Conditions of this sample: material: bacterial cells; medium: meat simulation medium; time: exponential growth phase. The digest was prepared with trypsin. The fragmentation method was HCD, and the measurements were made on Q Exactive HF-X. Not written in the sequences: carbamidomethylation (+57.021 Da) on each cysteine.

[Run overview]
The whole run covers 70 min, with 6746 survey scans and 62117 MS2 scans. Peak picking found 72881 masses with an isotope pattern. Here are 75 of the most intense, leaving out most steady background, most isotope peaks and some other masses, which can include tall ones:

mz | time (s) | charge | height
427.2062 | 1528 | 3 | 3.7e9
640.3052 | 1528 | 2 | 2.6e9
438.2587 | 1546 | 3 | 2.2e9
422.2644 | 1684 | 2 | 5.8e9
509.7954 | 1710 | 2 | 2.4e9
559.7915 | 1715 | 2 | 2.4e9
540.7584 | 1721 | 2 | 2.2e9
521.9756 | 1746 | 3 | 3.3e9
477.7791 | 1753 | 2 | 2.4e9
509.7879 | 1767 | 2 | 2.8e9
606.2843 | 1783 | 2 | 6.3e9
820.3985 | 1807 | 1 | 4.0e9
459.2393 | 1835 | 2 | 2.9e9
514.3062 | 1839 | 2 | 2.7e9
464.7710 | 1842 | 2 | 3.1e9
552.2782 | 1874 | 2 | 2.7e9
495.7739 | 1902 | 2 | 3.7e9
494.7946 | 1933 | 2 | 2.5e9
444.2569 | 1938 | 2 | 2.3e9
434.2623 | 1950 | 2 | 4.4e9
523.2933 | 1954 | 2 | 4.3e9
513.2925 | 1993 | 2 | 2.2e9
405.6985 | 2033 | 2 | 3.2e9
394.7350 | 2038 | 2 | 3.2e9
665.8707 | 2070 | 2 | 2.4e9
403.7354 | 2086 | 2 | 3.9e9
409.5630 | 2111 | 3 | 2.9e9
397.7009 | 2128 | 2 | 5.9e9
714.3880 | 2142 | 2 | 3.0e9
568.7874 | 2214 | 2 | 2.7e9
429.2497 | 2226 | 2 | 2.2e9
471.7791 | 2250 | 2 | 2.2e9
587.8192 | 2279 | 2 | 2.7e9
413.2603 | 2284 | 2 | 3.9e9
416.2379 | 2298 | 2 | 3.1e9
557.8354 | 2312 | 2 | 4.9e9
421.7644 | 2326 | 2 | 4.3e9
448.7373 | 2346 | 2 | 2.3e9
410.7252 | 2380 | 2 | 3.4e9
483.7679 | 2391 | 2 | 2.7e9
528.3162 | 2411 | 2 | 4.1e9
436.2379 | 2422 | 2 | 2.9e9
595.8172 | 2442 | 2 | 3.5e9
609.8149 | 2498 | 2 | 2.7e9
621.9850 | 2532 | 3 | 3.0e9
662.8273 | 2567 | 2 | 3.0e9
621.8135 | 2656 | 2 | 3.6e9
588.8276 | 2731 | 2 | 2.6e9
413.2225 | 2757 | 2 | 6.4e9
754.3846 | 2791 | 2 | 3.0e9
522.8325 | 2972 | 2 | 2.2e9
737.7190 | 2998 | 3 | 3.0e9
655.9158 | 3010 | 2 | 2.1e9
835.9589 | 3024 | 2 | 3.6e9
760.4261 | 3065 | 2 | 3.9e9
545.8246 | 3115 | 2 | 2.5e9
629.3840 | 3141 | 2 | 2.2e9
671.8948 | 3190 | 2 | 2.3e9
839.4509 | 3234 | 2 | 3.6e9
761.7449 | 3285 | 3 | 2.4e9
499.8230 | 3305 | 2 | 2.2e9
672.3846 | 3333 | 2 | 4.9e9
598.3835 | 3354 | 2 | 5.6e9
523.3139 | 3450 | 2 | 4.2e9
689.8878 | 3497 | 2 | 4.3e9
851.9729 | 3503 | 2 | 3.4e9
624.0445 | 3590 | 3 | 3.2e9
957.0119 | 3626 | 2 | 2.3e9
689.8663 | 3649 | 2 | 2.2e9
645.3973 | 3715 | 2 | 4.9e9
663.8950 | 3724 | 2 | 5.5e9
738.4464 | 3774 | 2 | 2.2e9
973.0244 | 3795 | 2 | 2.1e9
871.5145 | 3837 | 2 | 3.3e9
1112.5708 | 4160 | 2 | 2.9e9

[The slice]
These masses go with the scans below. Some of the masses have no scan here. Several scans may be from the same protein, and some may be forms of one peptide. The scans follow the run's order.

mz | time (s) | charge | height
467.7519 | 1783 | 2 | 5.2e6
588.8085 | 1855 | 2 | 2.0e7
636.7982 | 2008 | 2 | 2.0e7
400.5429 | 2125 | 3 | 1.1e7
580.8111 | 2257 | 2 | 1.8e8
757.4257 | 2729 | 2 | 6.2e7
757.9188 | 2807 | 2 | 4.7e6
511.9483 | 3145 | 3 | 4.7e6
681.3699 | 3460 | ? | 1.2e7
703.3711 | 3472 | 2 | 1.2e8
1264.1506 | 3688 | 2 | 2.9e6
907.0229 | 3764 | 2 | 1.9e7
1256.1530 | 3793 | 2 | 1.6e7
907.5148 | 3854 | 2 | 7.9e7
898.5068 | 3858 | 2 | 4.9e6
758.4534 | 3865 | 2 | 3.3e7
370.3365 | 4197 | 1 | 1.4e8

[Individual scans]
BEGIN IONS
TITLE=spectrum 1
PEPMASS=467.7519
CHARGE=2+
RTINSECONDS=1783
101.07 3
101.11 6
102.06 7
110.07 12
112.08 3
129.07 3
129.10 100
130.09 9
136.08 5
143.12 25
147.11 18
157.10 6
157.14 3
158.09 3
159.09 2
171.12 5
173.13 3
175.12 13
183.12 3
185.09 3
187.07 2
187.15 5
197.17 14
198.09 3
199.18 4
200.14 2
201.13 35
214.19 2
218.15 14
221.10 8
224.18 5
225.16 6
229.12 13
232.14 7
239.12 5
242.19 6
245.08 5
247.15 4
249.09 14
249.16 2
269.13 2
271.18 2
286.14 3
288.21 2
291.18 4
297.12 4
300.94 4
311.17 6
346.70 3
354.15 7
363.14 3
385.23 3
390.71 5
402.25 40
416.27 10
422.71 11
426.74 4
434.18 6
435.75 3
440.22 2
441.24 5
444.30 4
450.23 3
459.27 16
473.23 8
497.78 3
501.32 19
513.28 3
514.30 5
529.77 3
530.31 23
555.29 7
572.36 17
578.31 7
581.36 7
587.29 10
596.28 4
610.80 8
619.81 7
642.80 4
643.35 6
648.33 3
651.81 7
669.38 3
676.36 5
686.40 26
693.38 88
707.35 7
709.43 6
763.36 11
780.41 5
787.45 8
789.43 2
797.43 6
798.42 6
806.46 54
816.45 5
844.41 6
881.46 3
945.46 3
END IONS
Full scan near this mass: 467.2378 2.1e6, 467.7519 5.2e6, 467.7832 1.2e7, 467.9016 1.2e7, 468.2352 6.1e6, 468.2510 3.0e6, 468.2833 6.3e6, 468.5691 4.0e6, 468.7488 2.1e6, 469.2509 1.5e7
Top hit: M[Oxidation]TNAVGLGR
Chance of being right: 0.90
Alternative assignments: n/a
From: Tryptophan--tRNA ligase (trpS, A0A7Z8CYC0)
Matched peaks:
mz,ion
158.09,y1-NH3
175.12,y1
185.09,b2-CH4SO
221.10,a2
232.14,y2
249.09,b2
363.14,b3
385.23,y4-NH3
402.25,y4
434.18,b4
435.75,parent-CH4SO^2
501.32,y5
572.36,y6
669.38,y7-NH3
686.40,y7
787.45,y8
Likely also present: VEDLTHEGM[Oxidation]GVAK/3 at m/z 467.90, with y1 147.11, y2 218.15, b2 229.12, y6 578.31, y7 707.35, y8 844.41, y9 945.46

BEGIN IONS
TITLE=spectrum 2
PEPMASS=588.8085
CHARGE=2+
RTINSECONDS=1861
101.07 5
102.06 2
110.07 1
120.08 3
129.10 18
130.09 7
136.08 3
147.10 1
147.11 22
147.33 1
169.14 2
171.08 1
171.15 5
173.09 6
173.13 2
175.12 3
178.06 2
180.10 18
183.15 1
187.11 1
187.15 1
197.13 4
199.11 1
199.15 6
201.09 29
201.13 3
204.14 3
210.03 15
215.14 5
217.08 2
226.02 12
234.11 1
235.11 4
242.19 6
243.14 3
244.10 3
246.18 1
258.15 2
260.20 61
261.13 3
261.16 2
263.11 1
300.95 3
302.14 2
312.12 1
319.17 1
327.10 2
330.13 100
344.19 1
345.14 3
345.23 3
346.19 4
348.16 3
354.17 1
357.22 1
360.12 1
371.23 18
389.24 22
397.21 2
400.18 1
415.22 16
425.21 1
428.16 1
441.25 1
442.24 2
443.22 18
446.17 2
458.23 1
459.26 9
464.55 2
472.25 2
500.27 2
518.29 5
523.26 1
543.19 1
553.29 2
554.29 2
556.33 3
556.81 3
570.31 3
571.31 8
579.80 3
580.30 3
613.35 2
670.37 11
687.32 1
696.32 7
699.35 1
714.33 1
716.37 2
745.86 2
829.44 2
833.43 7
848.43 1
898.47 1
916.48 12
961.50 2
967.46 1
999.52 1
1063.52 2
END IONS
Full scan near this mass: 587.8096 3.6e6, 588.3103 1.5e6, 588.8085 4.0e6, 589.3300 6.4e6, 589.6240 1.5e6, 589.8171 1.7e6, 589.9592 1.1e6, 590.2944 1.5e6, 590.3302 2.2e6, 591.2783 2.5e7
Top hit: IM[Oxidation]SLQEPTNK
Chance of being right: 0.99
Alternative assignments: n/a
From: Tryptophan--tRNA ligase (trpS, A0A7Z8CYC0)
Matched peaks:
mz,ion
101.07,imm Q
102.06,imm E
129.10,y1-H2O
130.09,y1-NH3
147.11,y1
197.13,b2-CH4SO
261.13,b2
261.16,y2
344.19,y3-H2O
348.16,b3
415.22,y7^2
441.25,y4-H2O
442.24,y4-NH3
459.26,y4
523.26,y9-H2O^2
556.81,parent-CH4SO^2
579.80,parent-H2O^2
580.30,parent-NH3^2
699.35,y6-NH3
716.37,y6
829.44,y7
898.47,y8-H2O
916.48,y8
999.52,y9-CH4SO
1063.52,y9

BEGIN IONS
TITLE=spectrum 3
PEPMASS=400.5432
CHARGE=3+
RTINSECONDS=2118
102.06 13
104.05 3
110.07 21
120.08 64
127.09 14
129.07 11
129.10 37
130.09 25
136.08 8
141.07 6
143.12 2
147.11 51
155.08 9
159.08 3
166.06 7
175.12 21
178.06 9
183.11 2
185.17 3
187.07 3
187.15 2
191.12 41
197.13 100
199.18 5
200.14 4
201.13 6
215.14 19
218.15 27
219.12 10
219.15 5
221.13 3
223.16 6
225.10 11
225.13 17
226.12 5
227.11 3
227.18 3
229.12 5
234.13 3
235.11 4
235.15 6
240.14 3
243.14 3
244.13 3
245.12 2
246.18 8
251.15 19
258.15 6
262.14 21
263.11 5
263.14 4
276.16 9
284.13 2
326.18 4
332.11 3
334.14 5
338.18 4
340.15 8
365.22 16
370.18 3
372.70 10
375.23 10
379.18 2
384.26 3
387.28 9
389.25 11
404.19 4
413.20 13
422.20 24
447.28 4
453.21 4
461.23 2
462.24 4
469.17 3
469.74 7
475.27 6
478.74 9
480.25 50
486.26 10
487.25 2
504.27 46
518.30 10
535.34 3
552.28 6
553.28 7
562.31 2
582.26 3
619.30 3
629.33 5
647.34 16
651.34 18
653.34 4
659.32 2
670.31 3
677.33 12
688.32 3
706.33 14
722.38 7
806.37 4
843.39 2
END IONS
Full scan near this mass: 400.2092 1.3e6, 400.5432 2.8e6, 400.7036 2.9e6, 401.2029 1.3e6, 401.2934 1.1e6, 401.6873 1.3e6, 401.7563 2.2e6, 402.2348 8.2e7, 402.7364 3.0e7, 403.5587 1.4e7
Top hit: ELLHSDELDK isolated at M+1
Chance of being right: 0.99
Alternative assignments: n/a
From: Tryptophan--tRNA ligase (trpS, A0A7Z8CYC0)
Matched peaks:
mz,ion
102.06,a1
110.07,imm H
129.10,y1-H2O
130.09,y1-NH3
147.11,y1
215.14,a2
225.13,b2-H2O
243.14,b2
244.13,y2-H2O
245.12,y2-NH3
262.14,y2
332.11,int(SDE)
338.18,int(LHS)
375.23,y3
413.20,y7-H2O^2
422.20,y7^2
469.17,int(HSDE)
469.74,y8-H2O^2
475.27,b4-H2O
478.74,y8^2
486.26,y4-H2O
487.25,y4-NH3
504.27,y4
562.31,b5-H2O
619.30,y5
677.33,b6-H2O
706.33,y6
806.37,b7-H2O
843.39,y7

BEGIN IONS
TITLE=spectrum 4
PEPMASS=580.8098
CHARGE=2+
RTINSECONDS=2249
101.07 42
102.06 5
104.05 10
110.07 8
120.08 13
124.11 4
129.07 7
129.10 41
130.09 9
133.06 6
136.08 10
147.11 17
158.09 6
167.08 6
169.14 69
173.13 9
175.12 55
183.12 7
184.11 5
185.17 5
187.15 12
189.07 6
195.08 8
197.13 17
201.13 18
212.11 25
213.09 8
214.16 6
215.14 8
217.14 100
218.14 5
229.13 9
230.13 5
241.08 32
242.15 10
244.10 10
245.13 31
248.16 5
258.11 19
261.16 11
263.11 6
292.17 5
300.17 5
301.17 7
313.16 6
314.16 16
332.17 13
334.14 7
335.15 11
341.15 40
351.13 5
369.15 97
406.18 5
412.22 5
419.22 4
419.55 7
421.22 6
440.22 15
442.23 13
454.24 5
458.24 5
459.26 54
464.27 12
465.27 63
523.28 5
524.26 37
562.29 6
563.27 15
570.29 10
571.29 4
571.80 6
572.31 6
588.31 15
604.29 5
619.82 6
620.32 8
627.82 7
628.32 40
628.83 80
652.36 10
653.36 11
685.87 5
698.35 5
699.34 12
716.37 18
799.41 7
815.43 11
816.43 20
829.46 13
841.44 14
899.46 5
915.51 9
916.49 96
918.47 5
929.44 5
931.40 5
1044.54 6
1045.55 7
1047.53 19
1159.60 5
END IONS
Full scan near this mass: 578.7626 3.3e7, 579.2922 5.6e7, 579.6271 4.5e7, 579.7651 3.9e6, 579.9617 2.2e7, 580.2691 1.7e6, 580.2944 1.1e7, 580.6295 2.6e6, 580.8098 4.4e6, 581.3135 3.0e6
Relative to scan 2, this peptide measures about 16.00 Da lighter. Recurring here: that scan's y1, y2, y4, y6 and y8. Shifted by that mass: that scan's b2 to 245.13, b3 to 332.17, y9 to 1047.53.
Top hit: IMSLQEPTNK
Chance of being right: 0.99
Alternative assignments: n/a
From: Tryptophan--tRNA ligase (trpS, A0A7Z8CYC0)
Matched peaks:
mz,ion
101.07,imm Q
102.06,imm E
104.05,imm M
129.10,y1-H2O
130.09,y1-NH3
147.11,y1
217.14,a2
245.13,b2
261.16,y2
313.16,int(PTN)
314.16,b3-H2O
332.17,b3
459.26,y4
524.26,y9^2
570.29,y5-H2O
571.80,parent-H2O^2
572.31,parent-H2O^2 13C
588.31,y5
698.35,y6-H2O
699.34,y6-NH3
716.37,y6
799.41,b7
899.46,y8-NH3
916.49,y8
1047.53,y9

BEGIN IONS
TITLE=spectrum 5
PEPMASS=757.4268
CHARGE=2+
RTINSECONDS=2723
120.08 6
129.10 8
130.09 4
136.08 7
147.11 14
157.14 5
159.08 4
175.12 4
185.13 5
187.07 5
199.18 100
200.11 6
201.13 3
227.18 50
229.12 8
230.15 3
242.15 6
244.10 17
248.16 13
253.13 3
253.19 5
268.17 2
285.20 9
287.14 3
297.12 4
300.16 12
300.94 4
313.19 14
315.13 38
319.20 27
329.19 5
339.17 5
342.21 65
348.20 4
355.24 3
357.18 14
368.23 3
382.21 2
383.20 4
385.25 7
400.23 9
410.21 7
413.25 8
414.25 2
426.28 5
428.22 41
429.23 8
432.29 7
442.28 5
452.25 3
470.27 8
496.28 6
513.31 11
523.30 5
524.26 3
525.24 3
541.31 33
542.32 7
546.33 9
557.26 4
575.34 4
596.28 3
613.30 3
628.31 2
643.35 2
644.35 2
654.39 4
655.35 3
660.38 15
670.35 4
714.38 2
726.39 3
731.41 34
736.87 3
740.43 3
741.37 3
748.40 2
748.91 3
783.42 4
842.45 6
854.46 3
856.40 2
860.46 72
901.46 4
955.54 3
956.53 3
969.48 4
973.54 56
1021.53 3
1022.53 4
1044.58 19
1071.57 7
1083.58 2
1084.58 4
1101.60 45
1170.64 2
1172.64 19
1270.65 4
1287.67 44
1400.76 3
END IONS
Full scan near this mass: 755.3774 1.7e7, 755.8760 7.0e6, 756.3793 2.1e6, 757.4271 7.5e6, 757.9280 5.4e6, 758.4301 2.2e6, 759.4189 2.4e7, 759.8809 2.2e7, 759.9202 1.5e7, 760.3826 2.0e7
Top hit: ILDAGAIEANNIATK
Chance of being right: 0.99
Alternative assignments: n/a
From: Tryptophan--tRNA ligase (trpS, A0A7Z8CYC0)
Matched peaks:
mz,ion
129.10,y1-H2O
130.09,y1-NH3
147.11,y1
157.14,int(AI-CO)
159.08,int(DA-CO)
185.13,int(AI)
187.07,int(DA)
199.18,a2
200.11,int(AGA)
201.13,int(LD-CO)
227.18,b2
229.12,int(LD)
230.15,y2-H2O
242.15,int(GAI)
244.10,int(DAG)
248.16,y2
297.12,int(EAN-H2O)
300.16,int(LDA)
313.19,int(AGAI)
315.13,int(EAN)
319.20,y3
342.21,b3
357.18,int(LDAG)
385.25,a4
400.23,int(NIAT)
413.25,b4
428.22,int(IEAN)
432.29,y4
452.25,b5-H2O
470.27,b5
513.31,a6
523.30,b6-H2O
541.31,b6
546.33,y5
643.35,y6-NH3
654.39,b7
660.38,y6
731.41,y7
748.91,parent-NH3^2
842.45,y8-H2O
860.46,y8
955.54,y9-H2O
973.54,y9
1044.58,y10
1083.58,y11-H2O
1084.58,y11-NH3
1101.60,y11
1172.64,y12
1270.65,y13-NH3
1287.67,y13
1400.76,y14

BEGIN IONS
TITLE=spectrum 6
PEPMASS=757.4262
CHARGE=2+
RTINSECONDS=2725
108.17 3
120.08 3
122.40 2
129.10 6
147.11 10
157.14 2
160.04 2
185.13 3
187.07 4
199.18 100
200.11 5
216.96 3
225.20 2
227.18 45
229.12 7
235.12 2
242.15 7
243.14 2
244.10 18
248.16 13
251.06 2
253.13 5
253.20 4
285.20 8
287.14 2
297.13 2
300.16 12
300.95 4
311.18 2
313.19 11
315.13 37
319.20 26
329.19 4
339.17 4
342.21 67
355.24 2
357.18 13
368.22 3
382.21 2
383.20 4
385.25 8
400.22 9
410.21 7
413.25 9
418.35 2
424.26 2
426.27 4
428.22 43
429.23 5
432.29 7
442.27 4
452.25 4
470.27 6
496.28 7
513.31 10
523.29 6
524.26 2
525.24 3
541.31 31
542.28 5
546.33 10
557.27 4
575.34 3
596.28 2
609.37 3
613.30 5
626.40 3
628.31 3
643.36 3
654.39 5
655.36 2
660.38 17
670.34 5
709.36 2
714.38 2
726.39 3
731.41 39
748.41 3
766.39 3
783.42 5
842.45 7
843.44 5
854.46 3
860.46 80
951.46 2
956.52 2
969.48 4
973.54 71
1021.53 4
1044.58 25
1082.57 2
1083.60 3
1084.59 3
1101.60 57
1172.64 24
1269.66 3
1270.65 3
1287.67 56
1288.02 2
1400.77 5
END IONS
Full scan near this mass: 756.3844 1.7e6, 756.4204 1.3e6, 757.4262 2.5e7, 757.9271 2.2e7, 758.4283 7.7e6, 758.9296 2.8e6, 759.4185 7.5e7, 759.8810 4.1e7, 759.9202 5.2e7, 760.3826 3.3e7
Same precursor as scan 5 and at about the same time. Recurring here: that scan's y7, y8, y9, y10, y11, y12, y13 and y14.
Top hit: ILDAGAIEANNIATK
Chance of being right: 0.99
Alternative assignments: n/a
From: Tryptophan--tRNA ligase (trpS, A0A7Z8CYC0)
Matched peaks:
mz,ion
129.10,y1-H2O
147.11,y1
157.14,int(AI-CO)
185.13,int(AI)
187.07,int(DA)
199.18,a2
200.11,int(AGA)
227.18,b2
229.12,int(LD)
242.15,int(GAI)
243.14,int(IE)
244.10,int(DAG)
248.16,y2
297.13,int(EAN-H2O)
300.16,int(LDA)
313.19,int(AGAI)
315.13,int(EAN)
319.20,y3
342.21,b3
357.18,int(LDAG)
385.25,a4
400.22,int(NIAT)
413.25,b4
428.22,int(IEAN)
432.29,y4
442.27,a5
452.25,b5-H2O
470.27,b5
513.31,a6
523.29,b6-H2O
541.31,b6
546.33,y5
626.40,a7
654.39,b7
660.38,y6
714.38,y7-NH3
731.41,y7
842.45,y8-H2O
843.44,y8-NH3
860.46,y8
956.52,y9-NH3
973.54,y9
1044.58,y10
1082.57,b11
1083.60,y11-H2O
1101.60,y11
1172.64,y12
1269.66,y13-H2O
1270.65,y13-NH3
1287.67,y13
1400.77,y14

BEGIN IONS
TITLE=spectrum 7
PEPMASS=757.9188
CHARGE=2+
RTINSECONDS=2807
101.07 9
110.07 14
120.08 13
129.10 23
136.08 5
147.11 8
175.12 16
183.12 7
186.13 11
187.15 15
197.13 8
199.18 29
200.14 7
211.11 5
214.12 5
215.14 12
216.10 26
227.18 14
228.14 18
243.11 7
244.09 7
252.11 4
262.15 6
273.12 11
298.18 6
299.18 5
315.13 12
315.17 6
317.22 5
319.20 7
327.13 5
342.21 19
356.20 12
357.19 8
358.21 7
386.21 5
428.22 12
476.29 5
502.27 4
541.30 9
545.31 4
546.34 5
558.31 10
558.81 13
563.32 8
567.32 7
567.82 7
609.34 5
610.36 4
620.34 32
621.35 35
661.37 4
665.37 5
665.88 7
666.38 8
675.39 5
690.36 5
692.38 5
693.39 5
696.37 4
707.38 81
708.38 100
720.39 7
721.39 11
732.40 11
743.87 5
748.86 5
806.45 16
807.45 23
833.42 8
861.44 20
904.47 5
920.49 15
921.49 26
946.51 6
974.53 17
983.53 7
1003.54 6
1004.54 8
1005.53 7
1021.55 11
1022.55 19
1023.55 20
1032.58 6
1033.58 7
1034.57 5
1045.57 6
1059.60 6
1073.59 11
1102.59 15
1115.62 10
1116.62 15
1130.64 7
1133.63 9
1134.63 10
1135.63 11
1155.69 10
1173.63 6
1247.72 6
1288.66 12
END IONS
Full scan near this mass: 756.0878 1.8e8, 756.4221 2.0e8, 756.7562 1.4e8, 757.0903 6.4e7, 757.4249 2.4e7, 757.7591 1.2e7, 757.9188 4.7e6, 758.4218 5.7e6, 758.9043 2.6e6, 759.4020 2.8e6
Compared with scan 5, this peptide measures about 0.98 Da heavier. Shared peaks include scan 5's b2, b3, b6, y1, y3 and y5. Moved by the same mass: scan 5's y7 to 732.40, y8 to 861.44, y9 to 974.53, y10 to 1045.57, y11 to 1102.59.
Top hit: ILDAGAIEAN[Deamidated]NIATK
Chance of being right: 0.90
Alternative assignments: ILDAGAIEANN[Deamidated]IATK [0.05]
From: Tryptophan--tRNA ligase (trpS, A0A7Z8CYC0)
Matched peaks (first sequence):
mz,ion
129.10,y1-H2O
147.11,y1
199.18,a2
227.18,b2
319.20,y3
342.21,b3
541.30,b6
546.34,y5
732.40,y7
861.44,y8
974.53,y9
1045.57,y10
1102.59,y11
1173.63,y12
1288.66,y13

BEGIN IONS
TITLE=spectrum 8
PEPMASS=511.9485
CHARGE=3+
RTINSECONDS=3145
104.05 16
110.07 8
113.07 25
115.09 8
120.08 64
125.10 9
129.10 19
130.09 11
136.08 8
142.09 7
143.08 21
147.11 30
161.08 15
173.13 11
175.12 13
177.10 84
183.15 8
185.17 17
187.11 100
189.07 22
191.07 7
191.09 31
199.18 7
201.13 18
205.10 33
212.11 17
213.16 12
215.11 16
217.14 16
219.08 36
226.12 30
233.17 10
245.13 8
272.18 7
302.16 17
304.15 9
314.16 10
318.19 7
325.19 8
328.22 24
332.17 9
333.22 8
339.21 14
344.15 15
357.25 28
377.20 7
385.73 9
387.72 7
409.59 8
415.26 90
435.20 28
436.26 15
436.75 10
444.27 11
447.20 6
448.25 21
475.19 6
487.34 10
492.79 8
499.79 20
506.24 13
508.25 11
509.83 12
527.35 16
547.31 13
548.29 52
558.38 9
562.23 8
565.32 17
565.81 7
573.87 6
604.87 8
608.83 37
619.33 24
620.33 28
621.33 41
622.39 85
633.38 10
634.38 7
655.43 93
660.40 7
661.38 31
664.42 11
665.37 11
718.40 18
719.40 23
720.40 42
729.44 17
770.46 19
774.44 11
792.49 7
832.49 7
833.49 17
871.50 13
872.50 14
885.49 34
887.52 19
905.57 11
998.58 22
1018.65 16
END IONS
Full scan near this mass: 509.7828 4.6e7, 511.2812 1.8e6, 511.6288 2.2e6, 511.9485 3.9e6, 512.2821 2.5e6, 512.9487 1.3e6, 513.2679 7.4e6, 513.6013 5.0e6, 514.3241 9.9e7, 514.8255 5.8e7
Top hit: GFISMLDDPAAIRK
Chance of being right: 0.99
Alternative assignments: n/a
From: Tryptophan--tRNA ligase (trpS, A0A7Z8CYC0)
Matched peaks:
mz,ion
104.05,imm M
120.08,imm F
129.10,y1-H2O
130.09,y1-NH3
147.11,y1
177.10,a2
205.10,b2
314.16,int(ISM-H2O)
318.19,b3
328.22,y6^2
332.17,int(ISM)
344.15,int(LDD)
385.73,y7^2
447.20,int(SMLD)
475.19,int(MLDD)
487.34,y4
499.79,y9^2
558.38,y5
608.83,y11^2
655.43,y6
665.37,y12^2
770.46,y7
885.49,y8
998.58,y9

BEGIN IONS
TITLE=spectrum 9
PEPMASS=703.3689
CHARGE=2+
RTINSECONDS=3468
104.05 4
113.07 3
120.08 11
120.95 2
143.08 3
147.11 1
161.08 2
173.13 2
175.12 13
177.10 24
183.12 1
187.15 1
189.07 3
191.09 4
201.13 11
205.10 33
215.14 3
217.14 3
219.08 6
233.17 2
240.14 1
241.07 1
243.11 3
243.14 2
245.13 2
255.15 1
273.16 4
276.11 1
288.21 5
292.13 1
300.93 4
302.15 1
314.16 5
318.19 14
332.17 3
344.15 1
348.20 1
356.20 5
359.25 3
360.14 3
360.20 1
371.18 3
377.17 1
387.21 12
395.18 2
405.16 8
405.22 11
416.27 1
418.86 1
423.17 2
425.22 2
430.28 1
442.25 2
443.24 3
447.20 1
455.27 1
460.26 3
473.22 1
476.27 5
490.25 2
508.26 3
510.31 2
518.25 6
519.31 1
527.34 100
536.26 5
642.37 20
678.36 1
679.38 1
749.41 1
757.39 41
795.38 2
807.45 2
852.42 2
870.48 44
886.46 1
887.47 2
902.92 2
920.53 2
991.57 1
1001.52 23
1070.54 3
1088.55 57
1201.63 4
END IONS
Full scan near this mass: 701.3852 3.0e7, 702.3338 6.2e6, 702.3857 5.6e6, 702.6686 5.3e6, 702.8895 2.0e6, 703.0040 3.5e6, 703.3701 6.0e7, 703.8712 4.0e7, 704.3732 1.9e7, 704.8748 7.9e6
Relative to scan 8, the neutral mass is about 128.10 Da lighter. Recurring here: that scan's b2 and b3. Shifted by that mass: scan 8's y4 to 359.25 (y3 here), y5 to 430.28 (y4 here), y6 to 527.34 (y5 here), y7 to 642.37 (y6 here), y8 to 757.39 (y7 here).
Top hit: GFISMLDDPAAIR
Chance of being right: 0.99
Alternative assignments: n/a
From: Tryptophan--tRNA ligase (trpS, A0A7Z8CYC0)
Matched peaks:
mz,ion
104.05,imm M
120.08,imm F
143.08,int(AA)
173.13,int(IS-CO)
175.12,y1
177.10,a2
183.12,int(IS-H2O)
191.09,int(SM-CO)
201.13,int(IS)
205.10,b2
217.14,int(ML-CO)
219.08,int(SM)
240.14,int(PAA)
245.13,int(ML)
288.21,y2
314.16,int(ISM-H2O)
318.19,b3
332.17,int(ISM)
344.15,int(LDD)
348.20,int(FIS)
359.25,y3
387.21,b4-H2O
405.22,b4
430.28,y4
447.20,int(SMLD)
508.26,a5
510.31,y5-NH3
518.25,b5-H2O
527.34,y5
536.26,b5
642.37,y6
757.39,y7
870.48,y8
1001.52,y9
1070.54,y10-H2O
1088.55,y10
1201.63,y11
Likely also present: GMITNDTEDLEHAFDQLR/3 at m/z 702.33, with b2 189.07, b3 302.15, y3 416.27, y5 678.36, y6 749.41, y7 886.46

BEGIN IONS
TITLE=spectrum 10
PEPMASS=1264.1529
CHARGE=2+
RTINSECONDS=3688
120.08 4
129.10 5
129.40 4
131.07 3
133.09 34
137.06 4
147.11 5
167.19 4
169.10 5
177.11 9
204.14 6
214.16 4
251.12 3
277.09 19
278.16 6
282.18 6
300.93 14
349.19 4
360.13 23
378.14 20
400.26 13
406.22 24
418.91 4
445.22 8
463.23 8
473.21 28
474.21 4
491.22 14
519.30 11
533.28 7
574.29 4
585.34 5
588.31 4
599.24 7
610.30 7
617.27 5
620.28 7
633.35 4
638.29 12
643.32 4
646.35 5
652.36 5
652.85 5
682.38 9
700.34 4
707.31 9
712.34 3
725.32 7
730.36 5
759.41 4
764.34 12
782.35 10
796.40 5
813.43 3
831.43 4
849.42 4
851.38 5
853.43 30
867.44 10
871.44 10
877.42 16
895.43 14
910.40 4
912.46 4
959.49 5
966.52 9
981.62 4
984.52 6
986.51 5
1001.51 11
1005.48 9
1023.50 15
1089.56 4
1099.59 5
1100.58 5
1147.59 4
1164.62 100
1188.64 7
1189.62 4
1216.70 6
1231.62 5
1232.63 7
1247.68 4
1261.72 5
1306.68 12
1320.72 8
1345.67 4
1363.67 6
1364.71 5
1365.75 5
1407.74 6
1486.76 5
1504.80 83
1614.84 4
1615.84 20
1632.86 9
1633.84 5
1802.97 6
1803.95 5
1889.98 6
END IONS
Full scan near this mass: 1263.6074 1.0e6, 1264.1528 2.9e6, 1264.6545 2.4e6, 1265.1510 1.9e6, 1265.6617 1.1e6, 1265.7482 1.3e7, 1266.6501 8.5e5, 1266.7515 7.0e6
Top hit: M[Oxidation]ETIFSGIQPSGVPTIGNYIGAMK
Chance of being right: 0.99
Alternative assignments: n/a
From: Tryptophan--tRNA ligase (trpS, A0A7Z8CYC0)
Matched peaks:
mz,ion
120.08,imm F
129.10,y1-H2O
147.11,y1
277.09,b2
278.16,y2
349.19,y3
360.13,b3-H2O
378.14,b3
406.22,y4
463.23,a4
473.21,b4-H2O
491.22,b4
519.30,y5
574.29,b5-CH4SO
610.30,a5
620.28,b5-H2O
638.29,b5
652.36,y13-NH3^2
652.85,y13-NH3^2 13C
682.38,y6
707.31,b6-H2O
725.32,b6
764.34,b7-H2O
782.35,b7
831.43,b8-CH4SO
853.43,y8
867.44,a8
877.42,b8-H2O
895.43,b8
966.52,y9
1005.48,b9-H2O
1023.50,b9
1147.59,y11-NH3
1164.62,y11
1320.72,y13
1345.67,b13-H2O
1363.67,b13
1407.74,y14
1504.80,y15
1614.84,y16-H2O
1615.84,y16-NH3
1632.86,y16
1802.97,y18
1889.98,y19

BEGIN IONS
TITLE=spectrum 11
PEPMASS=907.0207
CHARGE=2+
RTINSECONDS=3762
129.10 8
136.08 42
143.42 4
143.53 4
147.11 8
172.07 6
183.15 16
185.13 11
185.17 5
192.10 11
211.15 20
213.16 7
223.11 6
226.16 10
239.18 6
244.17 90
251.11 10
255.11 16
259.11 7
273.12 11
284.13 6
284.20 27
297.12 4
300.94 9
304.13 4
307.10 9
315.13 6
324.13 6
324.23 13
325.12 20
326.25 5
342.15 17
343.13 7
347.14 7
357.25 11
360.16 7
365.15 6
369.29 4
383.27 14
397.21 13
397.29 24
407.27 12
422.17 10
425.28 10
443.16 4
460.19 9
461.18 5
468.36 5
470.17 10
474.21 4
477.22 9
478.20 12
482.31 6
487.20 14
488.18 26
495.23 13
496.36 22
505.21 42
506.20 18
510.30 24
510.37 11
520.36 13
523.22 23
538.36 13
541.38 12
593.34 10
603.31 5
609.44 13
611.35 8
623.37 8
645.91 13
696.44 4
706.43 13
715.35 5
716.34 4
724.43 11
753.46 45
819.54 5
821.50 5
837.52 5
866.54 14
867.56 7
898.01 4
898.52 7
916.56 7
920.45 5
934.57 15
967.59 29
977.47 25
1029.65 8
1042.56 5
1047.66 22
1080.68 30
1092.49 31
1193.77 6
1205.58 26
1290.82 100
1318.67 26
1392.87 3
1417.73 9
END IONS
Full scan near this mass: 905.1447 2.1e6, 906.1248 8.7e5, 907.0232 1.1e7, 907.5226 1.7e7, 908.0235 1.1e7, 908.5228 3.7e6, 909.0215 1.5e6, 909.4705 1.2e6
Top hit: YSNGTPILTLPDALIPK
Chance of being right: 0.99
Alternative assignments: n/a
From: Tryptophan--tRNA ligase (trpS, A0A7Z8CYC0)
Matched peaks:
mz,ion
129.10,y1-H2O
136.08,imm Y
147.11,y1
223.11,a2
226.16,y2-H2O
244.17,y2
251.11,b2
255.11,int(NGT-H2O)
259.11,int(SNG)
273.12,int(NGT)
284.13,int(PDA)
324.23,int(PIL)
347.14,b3-H2O
357.25,y3
360.16,int(SNGT)
365.15,b3
397.21,int(LPDA)
422.17,b4
495.23,a5
505.21,b5-H2O
510.30,int(PDALI)
523.22,b5
538.36,int(PILTL)
541.38,y5
645.91,y12^2
696.44,y13^2
715.35,b7-H2O
716.34,b7-NH3
753.46,y7
866.54,y8
898.52,parent-NH3^2
967.59,y9
1042.56,b10-H2O
1080.68,y10
1193.77,y11
1290.82,y12
Likely also present: IAVLVLLDGTTDEEVAR/2 at m/z 907.51, with b2 185.13, b3 284.20, b4 397.29, b5 496.36, b6 609.44, y8 920.45, y9 977.47, y10 1092.49, y11 1205.58, y12 1318.67, y13 1417.73

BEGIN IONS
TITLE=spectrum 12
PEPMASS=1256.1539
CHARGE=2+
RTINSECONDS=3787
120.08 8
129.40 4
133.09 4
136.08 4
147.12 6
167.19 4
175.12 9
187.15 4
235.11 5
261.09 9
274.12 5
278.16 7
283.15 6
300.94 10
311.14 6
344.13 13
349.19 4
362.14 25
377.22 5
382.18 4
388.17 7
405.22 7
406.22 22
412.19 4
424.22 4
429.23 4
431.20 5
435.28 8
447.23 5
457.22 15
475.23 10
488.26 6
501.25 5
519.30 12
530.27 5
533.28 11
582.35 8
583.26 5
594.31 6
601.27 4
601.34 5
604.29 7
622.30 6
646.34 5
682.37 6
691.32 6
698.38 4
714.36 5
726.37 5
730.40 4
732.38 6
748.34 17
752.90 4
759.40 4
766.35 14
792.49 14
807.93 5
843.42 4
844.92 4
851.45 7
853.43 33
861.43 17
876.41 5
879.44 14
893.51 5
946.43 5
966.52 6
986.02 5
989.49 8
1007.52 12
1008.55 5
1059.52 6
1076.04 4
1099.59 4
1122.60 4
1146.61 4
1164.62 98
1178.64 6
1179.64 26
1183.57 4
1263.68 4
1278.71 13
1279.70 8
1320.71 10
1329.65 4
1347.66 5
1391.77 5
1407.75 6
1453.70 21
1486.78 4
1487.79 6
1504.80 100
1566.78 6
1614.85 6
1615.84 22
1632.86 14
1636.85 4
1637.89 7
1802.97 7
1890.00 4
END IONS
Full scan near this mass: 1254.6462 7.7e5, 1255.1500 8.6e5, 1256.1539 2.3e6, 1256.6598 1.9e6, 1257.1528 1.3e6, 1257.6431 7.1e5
Against scan 10, this peptide measures about 16.00 Da lighter. The peaks in common include scan 10's y9, y11, y13, y14, y15, y16, y18 and y19. Moved by the same mass: scan 10's b2 to 261.09, b3 to 362.14, b4 to 475.23, b5 to 622.30, b7 to 766.35.
Top hit: METIFSGIQPSGVPTIGNYIGAMK
Chance of being right: 0.99
Alternative assignments: n/a
From: Tryptophan--tRNA ligase (trpS, A0A7Z8CYC0)
Matched peaks:
mz,ion
120.08,imm F
136.08,imm Y
147.12,y1
235.11,int(FS)
261.09,b2
278.16,y2
344.13,b3-H2O
349.19,y3
362.14,b3
405.22,int(IFSG)
406.22,y4
447.23,a4
457.22,b4-H2O
475.23,b4
519.30,y5
604.29,b5-H2O
622.30,b5
682.37,y6
691.32,b6-H2O
748.34,b7-H2O
752.90,y15^2
766.35,b7
807.93,y16-H2O^2
851.45,a8
853.43,y8
861.43,b8-H2O
879.44,b8
966.52,y9
989.49,b9-H2O
1146.61,y11-H2O
1164.62,y11
1320.71,y13
1329.65,b13-H2O
1407.75,y14
1486.78,y15-H2O
1487.79,y15-NH3
1504.80,y15
1614.85,y16-H2O
1615.84,y16-NH3
1632.86,y16
1802.97,y18
1890.00,y19

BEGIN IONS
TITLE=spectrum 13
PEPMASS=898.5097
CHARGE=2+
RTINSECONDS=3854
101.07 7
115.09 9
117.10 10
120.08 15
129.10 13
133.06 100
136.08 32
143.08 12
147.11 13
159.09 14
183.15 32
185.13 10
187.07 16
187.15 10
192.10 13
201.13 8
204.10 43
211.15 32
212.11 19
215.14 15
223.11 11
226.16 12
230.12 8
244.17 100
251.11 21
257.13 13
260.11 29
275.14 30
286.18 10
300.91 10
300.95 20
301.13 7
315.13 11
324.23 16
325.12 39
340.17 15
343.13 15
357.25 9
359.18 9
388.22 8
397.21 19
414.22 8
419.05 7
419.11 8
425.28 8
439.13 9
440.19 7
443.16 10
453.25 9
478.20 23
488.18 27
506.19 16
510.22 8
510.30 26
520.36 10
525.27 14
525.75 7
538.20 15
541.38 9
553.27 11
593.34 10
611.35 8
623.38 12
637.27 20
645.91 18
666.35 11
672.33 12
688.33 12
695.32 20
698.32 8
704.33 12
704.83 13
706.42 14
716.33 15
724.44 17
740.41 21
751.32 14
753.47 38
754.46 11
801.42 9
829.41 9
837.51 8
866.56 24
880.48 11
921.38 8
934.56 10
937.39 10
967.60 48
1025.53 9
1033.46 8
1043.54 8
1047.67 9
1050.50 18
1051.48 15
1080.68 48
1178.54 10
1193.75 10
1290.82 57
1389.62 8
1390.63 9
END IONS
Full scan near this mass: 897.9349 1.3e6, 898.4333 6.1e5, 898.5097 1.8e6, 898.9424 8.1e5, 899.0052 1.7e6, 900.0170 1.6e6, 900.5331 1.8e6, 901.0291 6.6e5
Relative to scan 11, the neutral mass is about 17.02 Da lighter. Recurring here: scan 11's y3, y5, y7, y9, y10, y11, y12 and y12^2. Moved by the same mass: scan 11's b5 to 506.19.
Top hit: YSN[Ammonia-loss]GTPILTLPDALIPK
Chance of being right: 0.70
Alternative assignments: other [0.30]
From: Tryptophan--tRNA ligase (trpS, A0A7Z8CYC0), if the peptide is right
Matched peaks:
mz,ion
129.10,y1-H2O
136.08,imm Y
147.11,y1
223.11,a2
226.16,y2-H2O
244.17,y2
251.11,b2
324.23,int(PIL)
343.13,int(SN[Ammonia-loss]GT)
357.25,y3
397.21,int(LPDA)
425.28,int(TPIL)
478.20,a5
488.18,b5-H2O
506.19,b5
510.30,int(PDALI)
541.38,y5
645.91,y12^2
698.32,b7-H2O
716.33,b7
753.47,y7
801.42,a8
829.41,b8
967.60,y9
1025.53,b10-H2O
1080.68,y10
1193.75,y11
1290.82,y12

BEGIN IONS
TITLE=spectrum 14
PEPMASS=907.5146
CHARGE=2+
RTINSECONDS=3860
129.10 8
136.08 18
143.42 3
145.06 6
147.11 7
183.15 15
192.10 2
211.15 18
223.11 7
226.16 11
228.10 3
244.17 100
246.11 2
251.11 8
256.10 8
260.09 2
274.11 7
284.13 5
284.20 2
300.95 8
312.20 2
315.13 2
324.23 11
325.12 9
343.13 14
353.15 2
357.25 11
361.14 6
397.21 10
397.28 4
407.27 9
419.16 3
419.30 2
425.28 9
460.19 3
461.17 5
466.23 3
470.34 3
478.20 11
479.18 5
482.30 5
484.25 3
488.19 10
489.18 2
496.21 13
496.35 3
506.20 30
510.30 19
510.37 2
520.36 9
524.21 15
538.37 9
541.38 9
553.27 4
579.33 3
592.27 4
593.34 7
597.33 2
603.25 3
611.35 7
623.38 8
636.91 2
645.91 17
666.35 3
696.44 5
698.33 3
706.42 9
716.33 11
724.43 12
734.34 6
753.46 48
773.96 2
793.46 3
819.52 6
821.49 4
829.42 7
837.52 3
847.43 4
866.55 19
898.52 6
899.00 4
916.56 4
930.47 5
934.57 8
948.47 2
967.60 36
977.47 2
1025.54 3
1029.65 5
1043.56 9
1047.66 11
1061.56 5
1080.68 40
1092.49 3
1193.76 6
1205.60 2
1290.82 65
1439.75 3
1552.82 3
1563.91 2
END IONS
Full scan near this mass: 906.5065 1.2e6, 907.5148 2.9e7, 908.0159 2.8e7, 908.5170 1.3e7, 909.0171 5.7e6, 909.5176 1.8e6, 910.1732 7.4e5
Compared with scan 11, this peptide measures about 0.99 Da heavier. Recurring here: that scan's y7, y8, y9, y10, y11, y12, y12^2 and y13^2. Shifted by that mass: scan 11's b5 to 524.21.
Top hit: YSN[Deamidated]GTPILTLPDALIPK
Chance of being right: 0.98
Alternative assignments: n/a
From: Tryptophan--tRNA ligase (trpS, A0A7Z8CYC0)
Matched peaks:
mz,ion
129.10,y1-H2O
136.08,imm Y
147.11,y1
183.15,int(PI-CO)
211.15,int(PI)
223.11,a2
226.16,y2-H2O
244.17,y2
251.11,b2
256.10,int(N[Deamidated]GT-H2O)
260.09,int(SN[Deamidated]G)
274.11,int(N[Deamidated]GT)
284.13,int(PDA)
312.20,int(TPI)
324.23,int(PIL)
357.25,y3
361.14,int(SN[Deamidated]GT)
397.21,int(LPDA)
425.28,int(TPIL)
470.34,y4
496.21,a5
506.20,b5-H2O
510.30,int(PDALI)
524.21,b5
538.37,int(PILTL)
541.38,y5
603.25,b6-H2O
636.91,y12-H2O^2
645.91,y12^2
696.44,y13^2
716.33,b7-H2O
734.34,b7
753.46,y7
829.42,b8-H2O
847.43,b8
866.55,y8
899.00,parent-NH3^2
930.47,b9-H2O
948.47,b9
967.60,y9
1043.56,b10-H2O
1061.56,b10
1080.68,y10
1193.76,y11
1290.82,y12
1563.91,y15

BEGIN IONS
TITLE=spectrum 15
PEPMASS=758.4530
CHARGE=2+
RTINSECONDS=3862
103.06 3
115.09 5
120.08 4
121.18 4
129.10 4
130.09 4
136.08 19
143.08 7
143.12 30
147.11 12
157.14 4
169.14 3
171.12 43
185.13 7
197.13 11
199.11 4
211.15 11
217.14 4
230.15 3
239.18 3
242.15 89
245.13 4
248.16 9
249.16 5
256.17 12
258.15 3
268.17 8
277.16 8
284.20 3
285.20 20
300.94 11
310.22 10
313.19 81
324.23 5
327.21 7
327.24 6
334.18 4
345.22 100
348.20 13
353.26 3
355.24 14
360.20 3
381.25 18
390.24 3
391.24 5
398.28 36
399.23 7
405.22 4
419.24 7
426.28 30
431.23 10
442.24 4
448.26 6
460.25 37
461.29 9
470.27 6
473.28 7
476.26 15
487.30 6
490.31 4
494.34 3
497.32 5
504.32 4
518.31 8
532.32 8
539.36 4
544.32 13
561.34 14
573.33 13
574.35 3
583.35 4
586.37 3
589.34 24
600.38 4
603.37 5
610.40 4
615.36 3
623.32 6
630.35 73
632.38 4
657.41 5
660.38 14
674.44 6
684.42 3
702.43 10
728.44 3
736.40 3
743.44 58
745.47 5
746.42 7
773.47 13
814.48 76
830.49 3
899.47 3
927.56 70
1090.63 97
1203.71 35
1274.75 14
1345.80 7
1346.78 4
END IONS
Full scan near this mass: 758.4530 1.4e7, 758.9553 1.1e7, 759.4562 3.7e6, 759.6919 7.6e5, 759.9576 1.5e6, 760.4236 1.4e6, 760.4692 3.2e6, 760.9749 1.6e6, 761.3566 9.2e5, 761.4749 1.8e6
Top hit: GLAALYLAIGLDPTK
Chance of being right: 0.99
Alternative assignments: n/a
From: Tryptophan--tRNA ligase (trpS, A0A7Z8CYC0)
Matched peaks:
mz,ion
115.09,int(AA-CO)
129.10,y1-H2O
130.09,y1-NH3
136.08,imm Y
143.08,int(AA)
143.12,a2
147.11,y1
157.14,int(LA-CO)
171.12,b2
185.13,int(LA)
199.11,int(PT)
230.15,y2-H2O
242.15,b3
248.16,y2
249.16,int(LY-CO)
256.17,int(LAA)
277.16,int(LY)
284.20,int(IGL)
285.20,a4
313.19,b4
327.21,y3-H2O
345.22,y3
348.20,int(ALY)
355.24,int(LAIG)
390.24,int(LYL)
398.28,a5
399.23,y8-NH3^2
419.24,int(AALY)
426.28,b5
442.24,y4-H2O
460.25,y4
561.34,a6
573.33,y5
589.34,b6
630.35,y6
674.44,a7
684.42,b7-H2O
702.43,b7
743.44,y7
745.47,a8
773.47,b8
814.48,y8
927.56,y9
1090.63,y10
1203.71,y11
1274.75,y12
1345.80,y13

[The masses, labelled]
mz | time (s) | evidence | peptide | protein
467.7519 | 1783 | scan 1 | M[Oxidation]TNAVGLGR | trpS
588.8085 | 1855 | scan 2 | IM[Oxidation]SLQEPTNK | trpS
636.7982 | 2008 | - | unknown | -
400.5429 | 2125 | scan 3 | ELLHSDELDK isolated at M+1 | trpS
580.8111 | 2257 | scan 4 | IMSLQEPTNK | trpS
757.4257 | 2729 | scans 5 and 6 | ILDAGAIEANNIATK | trpS
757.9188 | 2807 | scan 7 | ILDAGAIEAN[Deamidated]NIATK (site uncertain) | trpS
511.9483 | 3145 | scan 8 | GFISMLDDPAAIRK | trpS
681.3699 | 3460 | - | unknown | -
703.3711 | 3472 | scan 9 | GFISMLDDPAAIR | trpS
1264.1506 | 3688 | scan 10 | M[Oxidation]ETIFSGIQPSGVPTIGNYIGAMK | trpS
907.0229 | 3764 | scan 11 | YSNGTPILTLPDALIPK | trpS
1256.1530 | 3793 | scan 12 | METIFSGIQPSGVPTIGNYIGAMK | trpS
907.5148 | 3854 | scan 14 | YSN[Deamidated]GTPILTLPDALIPK | trpS
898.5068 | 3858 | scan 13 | YSN[Ammonia-loss]GTPILTLPDALIPK (uncertain) | trpS, if the peptide is right
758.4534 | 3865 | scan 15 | GLAALYLAIGLDPTK | trpS
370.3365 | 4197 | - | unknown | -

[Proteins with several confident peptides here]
- Scans 1, 2, 3, 4, 5, 6, 7, 8, 9, 10, 11, 12, 14 and 15: 9 peptides of Tryptophan--tRNA ligase (trpS, A0A7Z8CYC0). These scans cover residues 1-24, 60-74, 167-183, 188-197, 207-220, 294-318 and 323-331 of its 334 residues. Scan 13 may belong here too.